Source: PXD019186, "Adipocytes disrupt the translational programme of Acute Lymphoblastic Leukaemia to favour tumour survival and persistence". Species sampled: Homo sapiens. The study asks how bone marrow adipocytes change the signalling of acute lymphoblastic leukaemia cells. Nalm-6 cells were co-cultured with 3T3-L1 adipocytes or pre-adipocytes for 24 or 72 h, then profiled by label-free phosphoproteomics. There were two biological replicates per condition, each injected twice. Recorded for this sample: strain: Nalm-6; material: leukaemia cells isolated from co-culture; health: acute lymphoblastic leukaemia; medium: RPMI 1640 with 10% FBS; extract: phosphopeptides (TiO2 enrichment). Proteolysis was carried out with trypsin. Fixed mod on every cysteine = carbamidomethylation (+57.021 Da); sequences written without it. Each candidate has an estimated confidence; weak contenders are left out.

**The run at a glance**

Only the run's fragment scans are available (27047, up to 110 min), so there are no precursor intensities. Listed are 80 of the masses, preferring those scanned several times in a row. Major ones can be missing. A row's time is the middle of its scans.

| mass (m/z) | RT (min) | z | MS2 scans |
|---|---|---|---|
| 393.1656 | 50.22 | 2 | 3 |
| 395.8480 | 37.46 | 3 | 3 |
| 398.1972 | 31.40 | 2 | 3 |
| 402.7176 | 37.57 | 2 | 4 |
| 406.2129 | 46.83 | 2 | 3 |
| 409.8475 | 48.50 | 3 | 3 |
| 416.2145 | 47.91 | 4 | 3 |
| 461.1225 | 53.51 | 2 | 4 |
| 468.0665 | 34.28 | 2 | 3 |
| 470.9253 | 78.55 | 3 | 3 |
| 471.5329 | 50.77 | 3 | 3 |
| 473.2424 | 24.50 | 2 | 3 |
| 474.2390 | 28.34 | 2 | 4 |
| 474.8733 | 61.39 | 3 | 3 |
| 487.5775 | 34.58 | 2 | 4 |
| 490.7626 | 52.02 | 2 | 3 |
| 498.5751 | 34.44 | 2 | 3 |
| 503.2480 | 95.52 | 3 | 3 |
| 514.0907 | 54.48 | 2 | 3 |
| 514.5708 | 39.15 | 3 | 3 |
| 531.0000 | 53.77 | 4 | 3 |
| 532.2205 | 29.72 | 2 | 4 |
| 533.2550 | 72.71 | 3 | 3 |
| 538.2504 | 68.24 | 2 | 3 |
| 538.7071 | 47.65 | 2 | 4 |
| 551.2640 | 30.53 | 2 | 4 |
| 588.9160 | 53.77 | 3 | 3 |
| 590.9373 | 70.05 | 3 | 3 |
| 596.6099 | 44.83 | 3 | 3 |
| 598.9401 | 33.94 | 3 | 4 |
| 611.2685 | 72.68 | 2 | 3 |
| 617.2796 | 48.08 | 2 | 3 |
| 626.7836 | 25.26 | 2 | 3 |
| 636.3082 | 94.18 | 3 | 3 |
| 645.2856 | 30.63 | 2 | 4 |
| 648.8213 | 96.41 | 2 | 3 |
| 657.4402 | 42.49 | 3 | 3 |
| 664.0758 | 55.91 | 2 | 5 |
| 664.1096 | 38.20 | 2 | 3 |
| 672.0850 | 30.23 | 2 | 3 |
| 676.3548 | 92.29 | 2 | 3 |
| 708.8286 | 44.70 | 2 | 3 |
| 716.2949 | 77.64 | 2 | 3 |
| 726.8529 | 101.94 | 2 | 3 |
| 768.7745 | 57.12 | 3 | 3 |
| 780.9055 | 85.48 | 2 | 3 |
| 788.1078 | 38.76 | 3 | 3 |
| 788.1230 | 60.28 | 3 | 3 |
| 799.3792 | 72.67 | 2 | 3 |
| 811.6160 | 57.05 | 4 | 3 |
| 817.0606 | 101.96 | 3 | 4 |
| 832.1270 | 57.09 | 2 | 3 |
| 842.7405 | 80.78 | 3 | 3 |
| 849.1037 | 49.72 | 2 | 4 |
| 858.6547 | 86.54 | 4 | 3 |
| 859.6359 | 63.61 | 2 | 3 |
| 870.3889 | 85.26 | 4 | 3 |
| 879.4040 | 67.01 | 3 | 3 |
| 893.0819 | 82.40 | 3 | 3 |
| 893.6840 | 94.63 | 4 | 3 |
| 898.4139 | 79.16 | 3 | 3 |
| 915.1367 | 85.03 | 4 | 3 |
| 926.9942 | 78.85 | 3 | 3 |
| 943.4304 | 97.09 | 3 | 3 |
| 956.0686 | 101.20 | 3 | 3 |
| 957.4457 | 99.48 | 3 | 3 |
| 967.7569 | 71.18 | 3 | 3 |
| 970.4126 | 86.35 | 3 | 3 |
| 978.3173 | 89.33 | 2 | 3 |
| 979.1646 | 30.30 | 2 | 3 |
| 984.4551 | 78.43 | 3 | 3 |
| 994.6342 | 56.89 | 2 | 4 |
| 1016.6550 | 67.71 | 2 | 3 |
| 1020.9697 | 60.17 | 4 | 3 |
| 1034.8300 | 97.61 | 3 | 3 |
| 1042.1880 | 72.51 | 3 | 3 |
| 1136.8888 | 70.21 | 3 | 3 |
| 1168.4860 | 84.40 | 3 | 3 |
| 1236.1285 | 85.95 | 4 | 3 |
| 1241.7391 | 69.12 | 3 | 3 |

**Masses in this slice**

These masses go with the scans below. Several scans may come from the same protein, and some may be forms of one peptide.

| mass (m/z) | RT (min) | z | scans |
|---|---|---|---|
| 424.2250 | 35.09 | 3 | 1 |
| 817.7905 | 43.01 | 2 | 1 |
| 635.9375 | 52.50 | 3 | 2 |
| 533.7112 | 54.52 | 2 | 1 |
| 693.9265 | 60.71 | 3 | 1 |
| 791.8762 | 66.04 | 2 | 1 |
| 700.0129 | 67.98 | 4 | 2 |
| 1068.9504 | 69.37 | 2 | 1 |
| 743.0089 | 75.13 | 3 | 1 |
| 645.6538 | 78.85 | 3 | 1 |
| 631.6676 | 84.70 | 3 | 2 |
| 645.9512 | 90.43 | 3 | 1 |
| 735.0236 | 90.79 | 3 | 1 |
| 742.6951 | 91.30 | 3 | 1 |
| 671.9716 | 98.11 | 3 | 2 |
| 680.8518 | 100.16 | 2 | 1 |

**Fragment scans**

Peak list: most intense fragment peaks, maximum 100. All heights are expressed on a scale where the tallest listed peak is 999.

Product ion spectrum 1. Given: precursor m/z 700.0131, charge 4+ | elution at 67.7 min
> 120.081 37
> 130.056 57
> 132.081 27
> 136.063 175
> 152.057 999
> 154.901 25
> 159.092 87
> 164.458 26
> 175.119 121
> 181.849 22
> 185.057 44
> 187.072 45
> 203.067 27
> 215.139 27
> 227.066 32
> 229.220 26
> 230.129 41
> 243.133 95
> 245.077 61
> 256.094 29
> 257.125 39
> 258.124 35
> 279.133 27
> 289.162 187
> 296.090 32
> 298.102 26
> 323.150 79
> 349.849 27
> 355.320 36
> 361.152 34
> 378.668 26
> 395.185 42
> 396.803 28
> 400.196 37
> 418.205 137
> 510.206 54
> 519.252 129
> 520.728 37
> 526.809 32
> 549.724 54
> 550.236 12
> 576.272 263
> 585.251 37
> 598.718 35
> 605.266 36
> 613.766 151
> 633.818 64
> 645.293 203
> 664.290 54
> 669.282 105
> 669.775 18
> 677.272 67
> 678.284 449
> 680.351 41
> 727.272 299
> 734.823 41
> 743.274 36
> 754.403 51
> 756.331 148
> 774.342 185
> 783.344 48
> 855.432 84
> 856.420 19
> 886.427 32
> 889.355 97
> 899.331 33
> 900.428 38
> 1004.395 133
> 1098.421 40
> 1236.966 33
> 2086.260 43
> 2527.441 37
Labelled peaks: y1 at 175.119 | y2 at 289.162 | y3 at 418.205 | y4 at 519.252 | y5 at 576.272 | y6 at 743.274 | b2 at 258.124 | b3 at 395.185 | b4 at 510.206 | b12(2+) at 727.272 | y3-H2O at 400.196 | y6-H3PO4 at 645.293 | y6-H3PO4(2+) at 323.150 | y7-H3PO4 at 774.342 | y8-H3PO4 at 889.355 | y9-H3PO4 at 1004.395 | b9-H3PO4(2+) at 520.728 | b10-H3PO4(2+) at 585.251 | b11-H3PO4(2+) at 613.766 | b12-H3PO4(2+) at 678.284 | b13-H3PO4(2+) at 734.823 | a2 at 230.129 | int GE at 187.072 | int EI-CO at 215.139 | int ED-H2O at 227.066 | int EI at 243.133 | int ED at 245.077 | imm. F at 120.081 | imm. W at 159.092
Candidate: WAHDKFS[Phospho]GEEGEIEDDES[Phospho]GTENR (secure)

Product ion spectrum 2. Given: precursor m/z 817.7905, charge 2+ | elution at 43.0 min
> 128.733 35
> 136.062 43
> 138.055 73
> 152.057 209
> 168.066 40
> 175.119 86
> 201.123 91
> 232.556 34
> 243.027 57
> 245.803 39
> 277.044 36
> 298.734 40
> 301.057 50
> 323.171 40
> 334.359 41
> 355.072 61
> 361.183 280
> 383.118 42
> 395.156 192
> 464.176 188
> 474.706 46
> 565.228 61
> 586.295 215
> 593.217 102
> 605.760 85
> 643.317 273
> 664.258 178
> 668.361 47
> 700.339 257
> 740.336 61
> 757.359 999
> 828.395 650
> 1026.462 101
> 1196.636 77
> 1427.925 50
Labelled peaks: y1 at 175.119 | y3 at 361.183 | y5 at 586.295 | y6 at 643.317 | y7 at 700.339 | y8 at 757.359 | y9 at 828.395 | y8-NH3 at 740.336 | y11-H3PO4 at 1026.462 | a2 at 201.123
Candidate: EVS[Phospho]DS[Phospho]EAGGGPQGER (secure)

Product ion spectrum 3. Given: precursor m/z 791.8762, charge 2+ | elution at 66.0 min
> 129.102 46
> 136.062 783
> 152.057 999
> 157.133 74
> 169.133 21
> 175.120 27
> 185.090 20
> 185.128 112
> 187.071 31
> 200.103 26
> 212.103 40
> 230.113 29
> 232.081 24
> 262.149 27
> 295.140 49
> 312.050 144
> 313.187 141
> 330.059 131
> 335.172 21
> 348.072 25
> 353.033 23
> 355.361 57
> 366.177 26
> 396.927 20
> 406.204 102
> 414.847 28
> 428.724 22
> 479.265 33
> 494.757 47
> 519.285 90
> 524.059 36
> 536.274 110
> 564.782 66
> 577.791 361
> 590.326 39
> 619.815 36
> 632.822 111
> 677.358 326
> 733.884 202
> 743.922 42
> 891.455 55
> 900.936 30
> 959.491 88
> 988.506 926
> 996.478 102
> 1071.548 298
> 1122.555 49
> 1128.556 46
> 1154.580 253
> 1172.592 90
Labelled peaks: y1 at 175.120 | y2 at 262.149 | y4 at 406.204 | y5 at 519.285 | y6 at 590.326 | y7 at 677.358 | y9 at 891.455 | y10 at 988.506 | y10(2+) at 494.757 | b2 at 185.128 | b3 at 313.187 | y11-H3PO4 at 1071.548 | y11-H3PO4(2+) at 536.274 | y12-H3PO4 at 1172.592 | a2 at 157.133
Candidate: LAQTT[Phospho]PVDSALGSSR (secure)

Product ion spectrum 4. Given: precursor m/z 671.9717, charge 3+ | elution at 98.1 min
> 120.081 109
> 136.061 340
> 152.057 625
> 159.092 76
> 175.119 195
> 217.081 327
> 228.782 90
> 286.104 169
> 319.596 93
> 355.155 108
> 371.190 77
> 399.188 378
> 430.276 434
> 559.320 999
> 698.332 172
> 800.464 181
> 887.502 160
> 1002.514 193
Labelled peaks: y1 at 175.119 | y4 at 430.276 | y5 at 559.320 | y7 at 800.464 | y8 at 887.502 | y9 at 1002.514 | b2 at 217.081 | b3-H3PO4 at 286.104 | b4-H3PO4 at 399.188 | b7-H3PO4 at 698.332 | int QLE at 371.190
Candidate: SES[Phospho]LIDASEDSQLEAAIR (probable); SESLIDAS[Phospho]EDSQLEAAIR (outside chance)
These differ only in where the modification sits.

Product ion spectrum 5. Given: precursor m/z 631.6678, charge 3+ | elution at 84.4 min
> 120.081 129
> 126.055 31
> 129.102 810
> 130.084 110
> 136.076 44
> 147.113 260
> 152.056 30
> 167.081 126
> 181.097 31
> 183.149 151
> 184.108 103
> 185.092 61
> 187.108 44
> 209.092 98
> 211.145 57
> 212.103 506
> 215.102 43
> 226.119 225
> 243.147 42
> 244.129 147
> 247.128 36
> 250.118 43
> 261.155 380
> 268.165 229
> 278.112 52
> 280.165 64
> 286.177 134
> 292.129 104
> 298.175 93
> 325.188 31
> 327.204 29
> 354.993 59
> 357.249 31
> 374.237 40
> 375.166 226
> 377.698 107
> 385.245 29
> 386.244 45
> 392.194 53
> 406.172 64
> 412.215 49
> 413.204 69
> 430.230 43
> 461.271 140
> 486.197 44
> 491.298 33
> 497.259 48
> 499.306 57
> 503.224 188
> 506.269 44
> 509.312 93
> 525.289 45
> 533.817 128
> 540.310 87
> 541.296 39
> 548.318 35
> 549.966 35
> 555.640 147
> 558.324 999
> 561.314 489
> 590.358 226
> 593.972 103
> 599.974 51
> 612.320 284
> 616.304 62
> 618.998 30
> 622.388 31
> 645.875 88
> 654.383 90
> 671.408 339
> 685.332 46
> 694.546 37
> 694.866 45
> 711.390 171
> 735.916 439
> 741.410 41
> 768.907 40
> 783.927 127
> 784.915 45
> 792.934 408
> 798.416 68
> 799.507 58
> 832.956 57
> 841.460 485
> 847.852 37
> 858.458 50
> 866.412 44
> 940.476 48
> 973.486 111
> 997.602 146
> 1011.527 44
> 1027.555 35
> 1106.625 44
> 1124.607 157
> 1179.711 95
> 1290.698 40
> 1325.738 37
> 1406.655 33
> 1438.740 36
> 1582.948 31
Labelled peaks: y1 at 147.113 | y2 at 261.155 | y3 at 374.237 | y4 at 461.271 | y5 at 558.324 | y6 at 671.408 | y7 at 799.507 | y9 at 997.602 | y9(2+) at 499.306 | y13(2+) at 784.915 | y15(3+) at 593.972 | b2 at 211.145 | b3 at 325.188 | b5 at 616.304 | y1-H2O at 129.102 | y1-NH3 at 130.084 | y2-H2O at 243.147 | y2-NH3 at 244.129 | y5-H2O at 540.310 | y5-NH3 at 541.296 | y6-NH3 at 654.383 | y6-H2O(2+) at 327.204 | y10-H3PO4(2+) at 533.817 | y11-H3PO4 at 1179.711 | y11-H3PO4(2+) at 590.358 | y12-NH3(2+) at 694.866 | y13-H3PO4(2+) at 735.916 | y14-H3PO4(2+) at 792.934 | y15-H3PO4(2+) at 841.460 | b6-H2O at 711.390 | b7-H3PO4 at 798.416 | b10-H3PO4 at 1124.607 | a2 at 183.149 | int PS-H2O at 167.081 | int PN-CO at 184.108 | int PS at 185.092 | int PN at 212.103 | int NY-CO at 250.118 | int NY at 278.112 | int LPS-H2O at 280.165 | int YQ at 292.129 | int LPS at 298.175 | int PNY at 375.166 | int NYQ at 406.172 | int PNYQ at 503.224 | imm. Y at 136.076
Candidate: IPNYQLS[Phospho]PTKLPSINK (secure)

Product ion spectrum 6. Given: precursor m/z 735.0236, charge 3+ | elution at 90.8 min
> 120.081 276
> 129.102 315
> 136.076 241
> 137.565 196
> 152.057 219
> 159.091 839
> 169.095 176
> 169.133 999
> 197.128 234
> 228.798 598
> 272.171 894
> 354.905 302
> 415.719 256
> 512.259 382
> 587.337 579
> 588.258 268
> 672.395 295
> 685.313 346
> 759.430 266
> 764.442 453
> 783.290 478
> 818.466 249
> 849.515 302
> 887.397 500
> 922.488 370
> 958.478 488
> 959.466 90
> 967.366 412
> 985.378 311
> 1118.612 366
Labelled peaks: y6 at 672.395 | y7 at 759.430 | y8 at 922.488 | y10 at 1118.612 | b8 at 985.378 | y1-H2O at 129.102 | b8-H3PO4 at 887.397 | b8-H2O at 967.366 | imm. Y at 136.076
Candidate: RSLS[Phospho]MDSQVPVYSPSIDLK as its M+1 isotope (uncertain); RS[Phospho]LSMDSQVPVYSPSIDLK as its M+1 isotope (outside chance); RSLSMDS[Phospho]QVPVYSPSIDLK as its M+1 isotope (outside chance)
These differ only in where the modification sits.

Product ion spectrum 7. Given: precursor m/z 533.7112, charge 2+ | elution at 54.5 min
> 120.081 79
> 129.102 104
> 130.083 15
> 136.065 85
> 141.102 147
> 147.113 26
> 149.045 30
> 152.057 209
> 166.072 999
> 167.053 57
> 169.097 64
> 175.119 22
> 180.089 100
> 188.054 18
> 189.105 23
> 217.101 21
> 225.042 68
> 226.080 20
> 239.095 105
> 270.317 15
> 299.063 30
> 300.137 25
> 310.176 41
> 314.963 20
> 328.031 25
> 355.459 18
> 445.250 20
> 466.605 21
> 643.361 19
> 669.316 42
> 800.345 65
Labelled peaks: y1 at 147.113 | y2 at 310.176 | y5 at 669.316 | y6 at 800.345 | y1-H2O at 129.102 | b2-H3PO4 at 169.097 | b3-H3PO4 at 300.137
Candidate: S[Phospho]VMTEEYK (probable)

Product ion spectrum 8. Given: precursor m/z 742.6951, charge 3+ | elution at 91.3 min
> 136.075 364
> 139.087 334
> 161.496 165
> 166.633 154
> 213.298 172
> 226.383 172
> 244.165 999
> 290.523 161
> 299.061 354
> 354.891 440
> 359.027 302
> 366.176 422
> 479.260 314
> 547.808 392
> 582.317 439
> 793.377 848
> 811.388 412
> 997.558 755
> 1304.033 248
Labelled peaks: y2 at 244.165 | y9 at 997.558 | y10(2+) at 547.808 | b3 at 366.176 | b4 at 479.260 | b8 at 811.388 | y11-H3PO4(2+) at 582.317 | b8-H2O at 793.377
Candidate: IDHLSSSAPGS[Phospho]PPDLLESVPK (probable)

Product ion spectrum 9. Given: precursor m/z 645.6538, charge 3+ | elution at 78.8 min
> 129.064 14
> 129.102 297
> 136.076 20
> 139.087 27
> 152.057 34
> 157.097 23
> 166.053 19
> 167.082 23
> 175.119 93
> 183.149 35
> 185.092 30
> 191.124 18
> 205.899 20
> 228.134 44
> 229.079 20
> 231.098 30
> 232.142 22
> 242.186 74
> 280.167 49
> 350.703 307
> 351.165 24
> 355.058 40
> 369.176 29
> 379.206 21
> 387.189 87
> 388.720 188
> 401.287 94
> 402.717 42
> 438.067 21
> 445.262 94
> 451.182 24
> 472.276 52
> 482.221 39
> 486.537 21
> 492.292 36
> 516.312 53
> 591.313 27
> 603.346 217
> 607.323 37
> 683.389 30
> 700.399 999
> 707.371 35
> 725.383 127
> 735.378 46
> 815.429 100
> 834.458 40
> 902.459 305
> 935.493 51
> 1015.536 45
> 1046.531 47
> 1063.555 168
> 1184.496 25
Labelled peaks: y1 at 175.119 | y3 at 401.287 | y4 at 516.312 | y5 at 603.346 | y6 at 700.399 | y6(2+) at 350.703 | y7 at 815.429 | y8 at 902.459 | y9 at 1015.536 | b2 at 242.186 | b4 at 472.276 | y11-H3PO4(2+) at 591.313 | b7-H3PO4 at 725.383 | int PS-CO at 157.097 | int PS-H2O at 167.082 | int PS at 185.092 | int TE at 231.098
Candidate: IKTEPSS[Phospho]PLSDPSDIIR (probable); IKTEPS[Phospho]SPLSDPSDIIR (outside chance)
These differ only in where the modification sits.

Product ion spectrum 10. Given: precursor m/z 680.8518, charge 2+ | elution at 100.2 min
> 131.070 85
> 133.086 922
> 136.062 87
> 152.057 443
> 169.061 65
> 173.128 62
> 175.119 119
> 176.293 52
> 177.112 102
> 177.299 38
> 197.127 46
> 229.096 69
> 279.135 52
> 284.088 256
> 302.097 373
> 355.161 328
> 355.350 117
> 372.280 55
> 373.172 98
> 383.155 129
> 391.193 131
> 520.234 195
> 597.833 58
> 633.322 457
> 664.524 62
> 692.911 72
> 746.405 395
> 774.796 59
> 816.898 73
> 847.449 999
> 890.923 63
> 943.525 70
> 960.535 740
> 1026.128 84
Labelled peaks: y1 at 175.119 | y3 at 391.193 | y4 at 520.234 | y5 at 633.322 | y6 at 746.405 | y7 at 847.449 | y8 at 960.535 | b3 at 302.097 | b2-H2O at 169.061 | b3-H2O at 284.088 | b4-H2O at 383.155
Candidate: EGDVLTLLESER (secure)

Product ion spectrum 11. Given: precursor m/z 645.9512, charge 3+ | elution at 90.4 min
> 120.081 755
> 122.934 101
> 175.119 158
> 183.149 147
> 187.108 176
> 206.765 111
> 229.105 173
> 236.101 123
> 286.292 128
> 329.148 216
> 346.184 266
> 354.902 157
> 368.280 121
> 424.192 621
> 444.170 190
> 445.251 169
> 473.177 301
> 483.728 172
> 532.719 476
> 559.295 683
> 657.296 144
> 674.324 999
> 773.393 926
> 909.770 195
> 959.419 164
Labelled peaks: y1 at 175.119 | y3 at 346.184 | y4 at 445.251 | y5 at 559.295 | y6 at 674.324 | y7 at 773.393 | b7(2+) at 473.177 | y6-NH3 at 657.296 | y6-NH3(2+) at 329.148 | b7-H3PO4(2+) at 424.192 | a2 at 183.149 | imm. F at 120.081
Candidate: PLWHES[Phospho]DFAVDNVGNR (probable)

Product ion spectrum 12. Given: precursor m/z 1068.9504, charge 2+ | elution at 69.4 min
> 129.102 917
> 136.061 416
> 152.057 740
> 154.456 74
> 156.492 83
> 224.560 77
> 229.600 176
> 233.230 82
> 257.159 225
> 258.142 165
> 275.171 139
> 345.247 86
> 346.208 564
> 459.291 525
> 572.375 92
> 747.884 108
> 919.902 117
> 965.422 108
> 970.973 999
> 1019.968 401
Labelled peaks: y2 at 275.171 | y3 at 346.208 | y4 at 459.291 | y5 at 572.375 | y1-H2O at 129.102 | y2-H2O at 257.159 | y2-NH3 at 258.142 | y15-H3PO4(2+) at 919.902 | precursor-H3PO4(2+) at 1019.968
Candidate: SLKES[Phospho]EQES[Phospho]EEEILAQK (uncertain); S[Phospho]LKESEQES[Phospho]EEEILAQK (outside chance); S[Phospho]LKES[Phospho]EQESEEEILAQK (outside chance)
These differ only in where the modification sits.

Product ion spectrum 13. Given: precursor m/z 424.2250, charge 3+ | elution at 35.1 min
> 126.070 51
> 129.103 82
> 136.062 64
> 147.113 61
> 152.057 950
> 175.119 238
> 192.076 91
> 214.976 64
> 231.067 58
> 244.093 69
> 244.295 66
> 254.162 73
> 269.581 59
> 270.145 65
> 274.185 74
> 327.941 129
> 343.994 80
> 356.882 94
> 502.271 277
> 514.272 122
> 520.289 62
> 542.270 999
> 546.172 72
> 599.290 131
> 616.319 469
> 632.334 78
Labelled peaks: y1 at 175.119 | y2 at 274.185 | y4 at 502.271 | y5 at 616.319 | b2 at 254.162 | b5 at 542.270 | y5-NH3 at 599.290 | a5 at 514.272
Candidate: RPSSNLNNNVR (secure)

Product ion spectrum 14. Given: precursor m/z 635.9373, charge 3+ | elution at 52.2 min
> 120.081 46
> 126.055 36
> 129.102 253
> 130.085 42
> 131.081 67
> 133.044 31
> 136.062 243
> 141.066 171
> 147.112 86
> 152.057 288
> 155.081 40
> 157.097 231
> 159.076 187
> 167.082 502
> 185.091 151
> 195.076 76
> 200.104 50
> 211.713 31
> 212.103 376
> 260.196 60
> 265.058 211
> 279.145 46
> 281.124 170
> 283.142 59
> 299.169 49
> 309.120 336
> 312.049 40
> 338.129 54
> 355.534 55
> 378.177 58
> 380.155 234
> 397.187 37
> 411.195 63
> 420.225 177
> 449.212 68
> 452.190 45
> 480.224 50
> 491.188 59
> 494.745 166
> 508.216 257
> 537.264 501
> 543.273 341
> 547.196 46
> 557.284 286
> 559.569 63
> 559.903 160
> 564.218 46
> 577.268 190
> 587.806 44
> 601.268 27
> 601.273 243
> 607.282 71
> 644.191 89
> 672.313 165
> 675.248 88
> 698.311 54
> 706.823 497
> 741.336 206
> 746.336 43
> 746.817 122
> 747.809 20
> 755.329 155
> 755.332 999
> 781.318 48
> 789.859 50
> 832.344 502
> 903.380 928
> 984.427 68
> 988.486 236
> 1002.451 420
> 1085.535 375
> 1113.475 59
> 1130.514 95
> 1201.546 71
Labelled peaks: y1 at 147.112 | y2 at 260.196 | y3 at 420.225 | y4 at 557.284 | y4(2+) at 279.145 | y5 at 672.313 | y6 at 832.344 | y7 at 903.380 | y7(2+) at 452.190 | y8 at 1002.451 | y9 at 1130.514 | y10 at 1201.546 | y10(2+) at 601.273 | y12(2+) at 706.823 | y14(3+) at 559.569 | b2 at 159.076 | y1-H2O at 129.102 | y1-NH3 at 130.085 | y8-H2O at 984.427 | y9-NH3 at 1113.475 | y12-NH3(2+) at 698.311 | y13-H3PO4(2+) at 741.336 | y13-H2O(2+) at 781.318 | y14-H3PO4(2+) at 789.859 | b2-H2O at 141.066 | b3-H2O at 212.103 | b7-H3PO4 at 607.282 | a2 at 131.081 | int AQ at 200.104 | int PS[Phospho] at 265.058 | int PNA at 283.142 | int AQV at 299.169 | int PNAQ at 411.195 | int PS[Phospho]PNAQ at 675.248 | imm. C(cam) at 133.044
Candidate: ASAPS[Phospho]PNAQVACDHCLK (secure)

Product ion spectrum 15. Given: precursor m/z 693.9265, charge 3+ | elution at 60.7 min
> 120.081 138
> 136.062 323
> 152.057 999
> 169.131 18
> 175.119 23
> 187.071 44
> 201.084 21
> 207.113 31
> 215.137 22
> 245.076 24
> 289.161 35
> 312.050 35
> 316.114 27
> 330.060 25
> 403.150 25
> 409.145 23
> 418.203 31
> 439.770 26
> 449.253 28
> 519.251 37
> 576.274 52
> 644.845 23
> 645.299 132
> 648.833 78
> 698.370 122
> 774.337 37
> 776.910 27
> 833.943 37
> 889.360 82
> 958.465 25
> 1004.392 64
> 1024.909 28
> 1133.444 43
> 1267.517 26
Compared with scan 1, this peptide measures about 717.27 Da lighter. Recurring here: that scan's y1, y2, y3, y4 and y5.
Labelled peaks: y1 at 175.119 | y2 at 289.161 | y3 at 418.203 | y4 at 519.251 | y5 at 576.274 | y6-H3PO4 at 645.299 | y7-H3PO4 at 774.337 | y8-H3PO4 at 889.360 | y9-H3PO4 at 1004.392 | a2 at 207.113 | int GEE at 316.114 | imm. F at 120.081
Candidate: FSGEEGEIEDDES[Phospho]GTENR (secure)

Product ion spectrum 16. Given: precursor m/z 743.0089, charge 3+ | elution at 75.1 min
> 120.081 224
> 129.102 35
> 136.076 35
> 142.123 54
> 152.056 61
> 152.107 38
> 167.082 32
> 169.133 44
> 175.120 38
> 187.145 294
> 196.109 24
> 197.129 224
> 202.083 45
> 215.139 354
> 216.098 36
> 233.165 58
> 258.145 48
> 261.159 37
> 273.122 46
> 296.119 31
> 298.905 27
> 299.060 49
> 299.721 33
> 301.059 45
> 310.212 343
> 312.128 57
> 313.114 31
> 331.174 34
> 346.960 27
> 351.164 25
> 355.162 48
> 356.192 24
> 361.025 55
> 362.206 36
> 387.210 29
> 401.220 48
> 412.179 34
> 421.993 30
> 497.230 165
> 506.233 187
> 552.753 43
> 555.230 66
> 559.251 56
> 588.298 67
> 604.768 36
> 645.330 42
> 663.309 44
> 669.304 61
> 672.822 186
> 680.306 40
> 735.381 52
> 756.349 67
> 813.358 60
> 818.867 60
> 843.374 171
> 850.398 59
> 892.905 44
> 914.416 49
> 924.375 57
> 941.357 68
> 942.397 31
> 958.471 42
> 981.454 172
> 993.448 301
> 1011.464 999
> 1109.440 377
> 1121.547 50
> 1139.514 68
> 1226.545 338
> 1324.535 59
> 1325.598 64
Labelled peaks: y1 at 175.120 | y8 at 941.357 | y10 at 1109.440 | y10(2+) at 555.230 | y12 at 1324.535 | b2 at 215.139 | y3-H3PO4 at 331.174 | y6-H3PO4 at 669.304 | y7-H3PO4 at 756.349 | y8-H3PO4 at 843.374 | y9-H3PO4 at 914.416 | y10-H3PO4 at 1011.464 | y10-H3PO4(2+) at 506.233 | y11-H3PO4 at 1139.514 | y12-H3PO4 at 1226.545 | y13-H3PO4(2+) at 663.309 | b2-H2O at 197.129 | b3-H2O at 310.212 | a2 at 187.145 | int NS at 202.083 | int SQ at 216.098 | int IF-CO at 233.165 | int SAV at 258.145 | int IF at 261.159 | int NSA at 273.122 | imm. F at 120.081
Candidate: LTIFGNSAVSQPASSSNHS[Phospho]SR (uncertain); LTIFGNSAVSQPASSSNHSS[Phospho]R (outside chance); LTIFGNSAVSQPASSS[Phospho]NHSSR (outside chance)
These differ only in where the modification sits.

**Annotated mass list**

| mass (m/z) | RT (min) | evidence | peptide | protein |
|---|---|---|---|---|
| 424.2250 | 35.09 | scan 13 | RPSSNLNNNVR | GPATCH2 |
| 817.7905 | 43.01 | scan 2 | EVS[Phospho]DS[Phospho]EAGGGPQGER | HIRIP3 |
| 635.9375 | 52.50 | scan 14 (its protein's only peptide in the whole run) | ASAPS[Phospho]PNAQVACDHCLK | TRIM25 (rests on one peptide) |
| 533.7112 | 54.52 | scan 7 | S[Phospho]VMTEEYK | FUBP1 |
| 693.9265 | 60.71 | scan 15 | FSGEEGEIEDDES[Phospho]GTENR | THRAP3 |
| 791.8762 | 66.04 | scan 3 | LAQTT[Phospho]PVDSALGSSR | RFX7 |
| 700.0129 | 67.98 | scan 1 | WAHDKFS[Phospho]GEEGEIEDDES[Phospho]GTENR | THRAP3 |
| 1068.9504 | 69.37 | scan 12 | SLKES[Phospho]EQES[Phospho]EEEILAQK (site uncertain) | HIRIP3 |
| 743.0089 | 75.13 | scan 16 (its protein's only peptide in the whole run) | LTIFGNSAVSQPASSSNHS[Phospho]SR (site uncertain) | NEDD4 (rests on one peptide) |
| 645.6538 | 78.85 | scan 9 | IKTEPSS[Phospho]PLSDPSDIIR (site uncertain) | ZBTB21 |
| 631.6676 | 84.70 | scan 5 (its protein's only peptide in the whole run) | IPNYQLS[Phospho]PTKLPSINK | NBN (rests on one peptide) |
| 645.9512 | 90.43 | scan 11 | PLWHES[Phospho]DFAVDNVGNR | GPATCH2 |
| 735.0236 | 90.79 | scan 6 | RSLS[Phospho]MDSQVPVYSPSIDLK as its M+1 isotope (site uncertain) | ZBTB21 |
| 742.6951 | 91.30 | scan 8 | IDHLSSSAPGS[Phospho]PPDLLESVPK | RC3H1 |
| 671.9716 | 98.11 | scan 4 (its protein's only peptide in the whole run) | SES[Phospho]LIDASEDSQLEAAIR (site uncertain) | UBXN7 (rests on one peptide) |
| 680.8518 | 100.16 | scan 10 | EGDVLTLLESER | RPS28 |

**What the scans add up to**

- Scans 1 and 15: 2 peptides of Thyroid hormone receptor-associated protein 3 (THRAP3, Q9Y2W1). These scans cover residues 922-944 of its 955 residues.
- Scans 2 and 12: 2 peptides of HIRA-interacting protein 3 (HIRIP3, Q9BW71). These scans cover residues 219-235 and 368-382 of its 556 residues.
- Scans 6 and 9: 2 peptides of Zinc finger and BTB domain-containing protein 21 (ZBTB21, Q9ULJ3). These scans cover residues 342-360 and 429-445 of its 1066 residues.
- Scans 11 and 13: 2 peptides of G patch domain-containing protein 2 (GPATCH2, Q9NW75). These scans cover residues 127-137 and 141-156 of its 528 residues.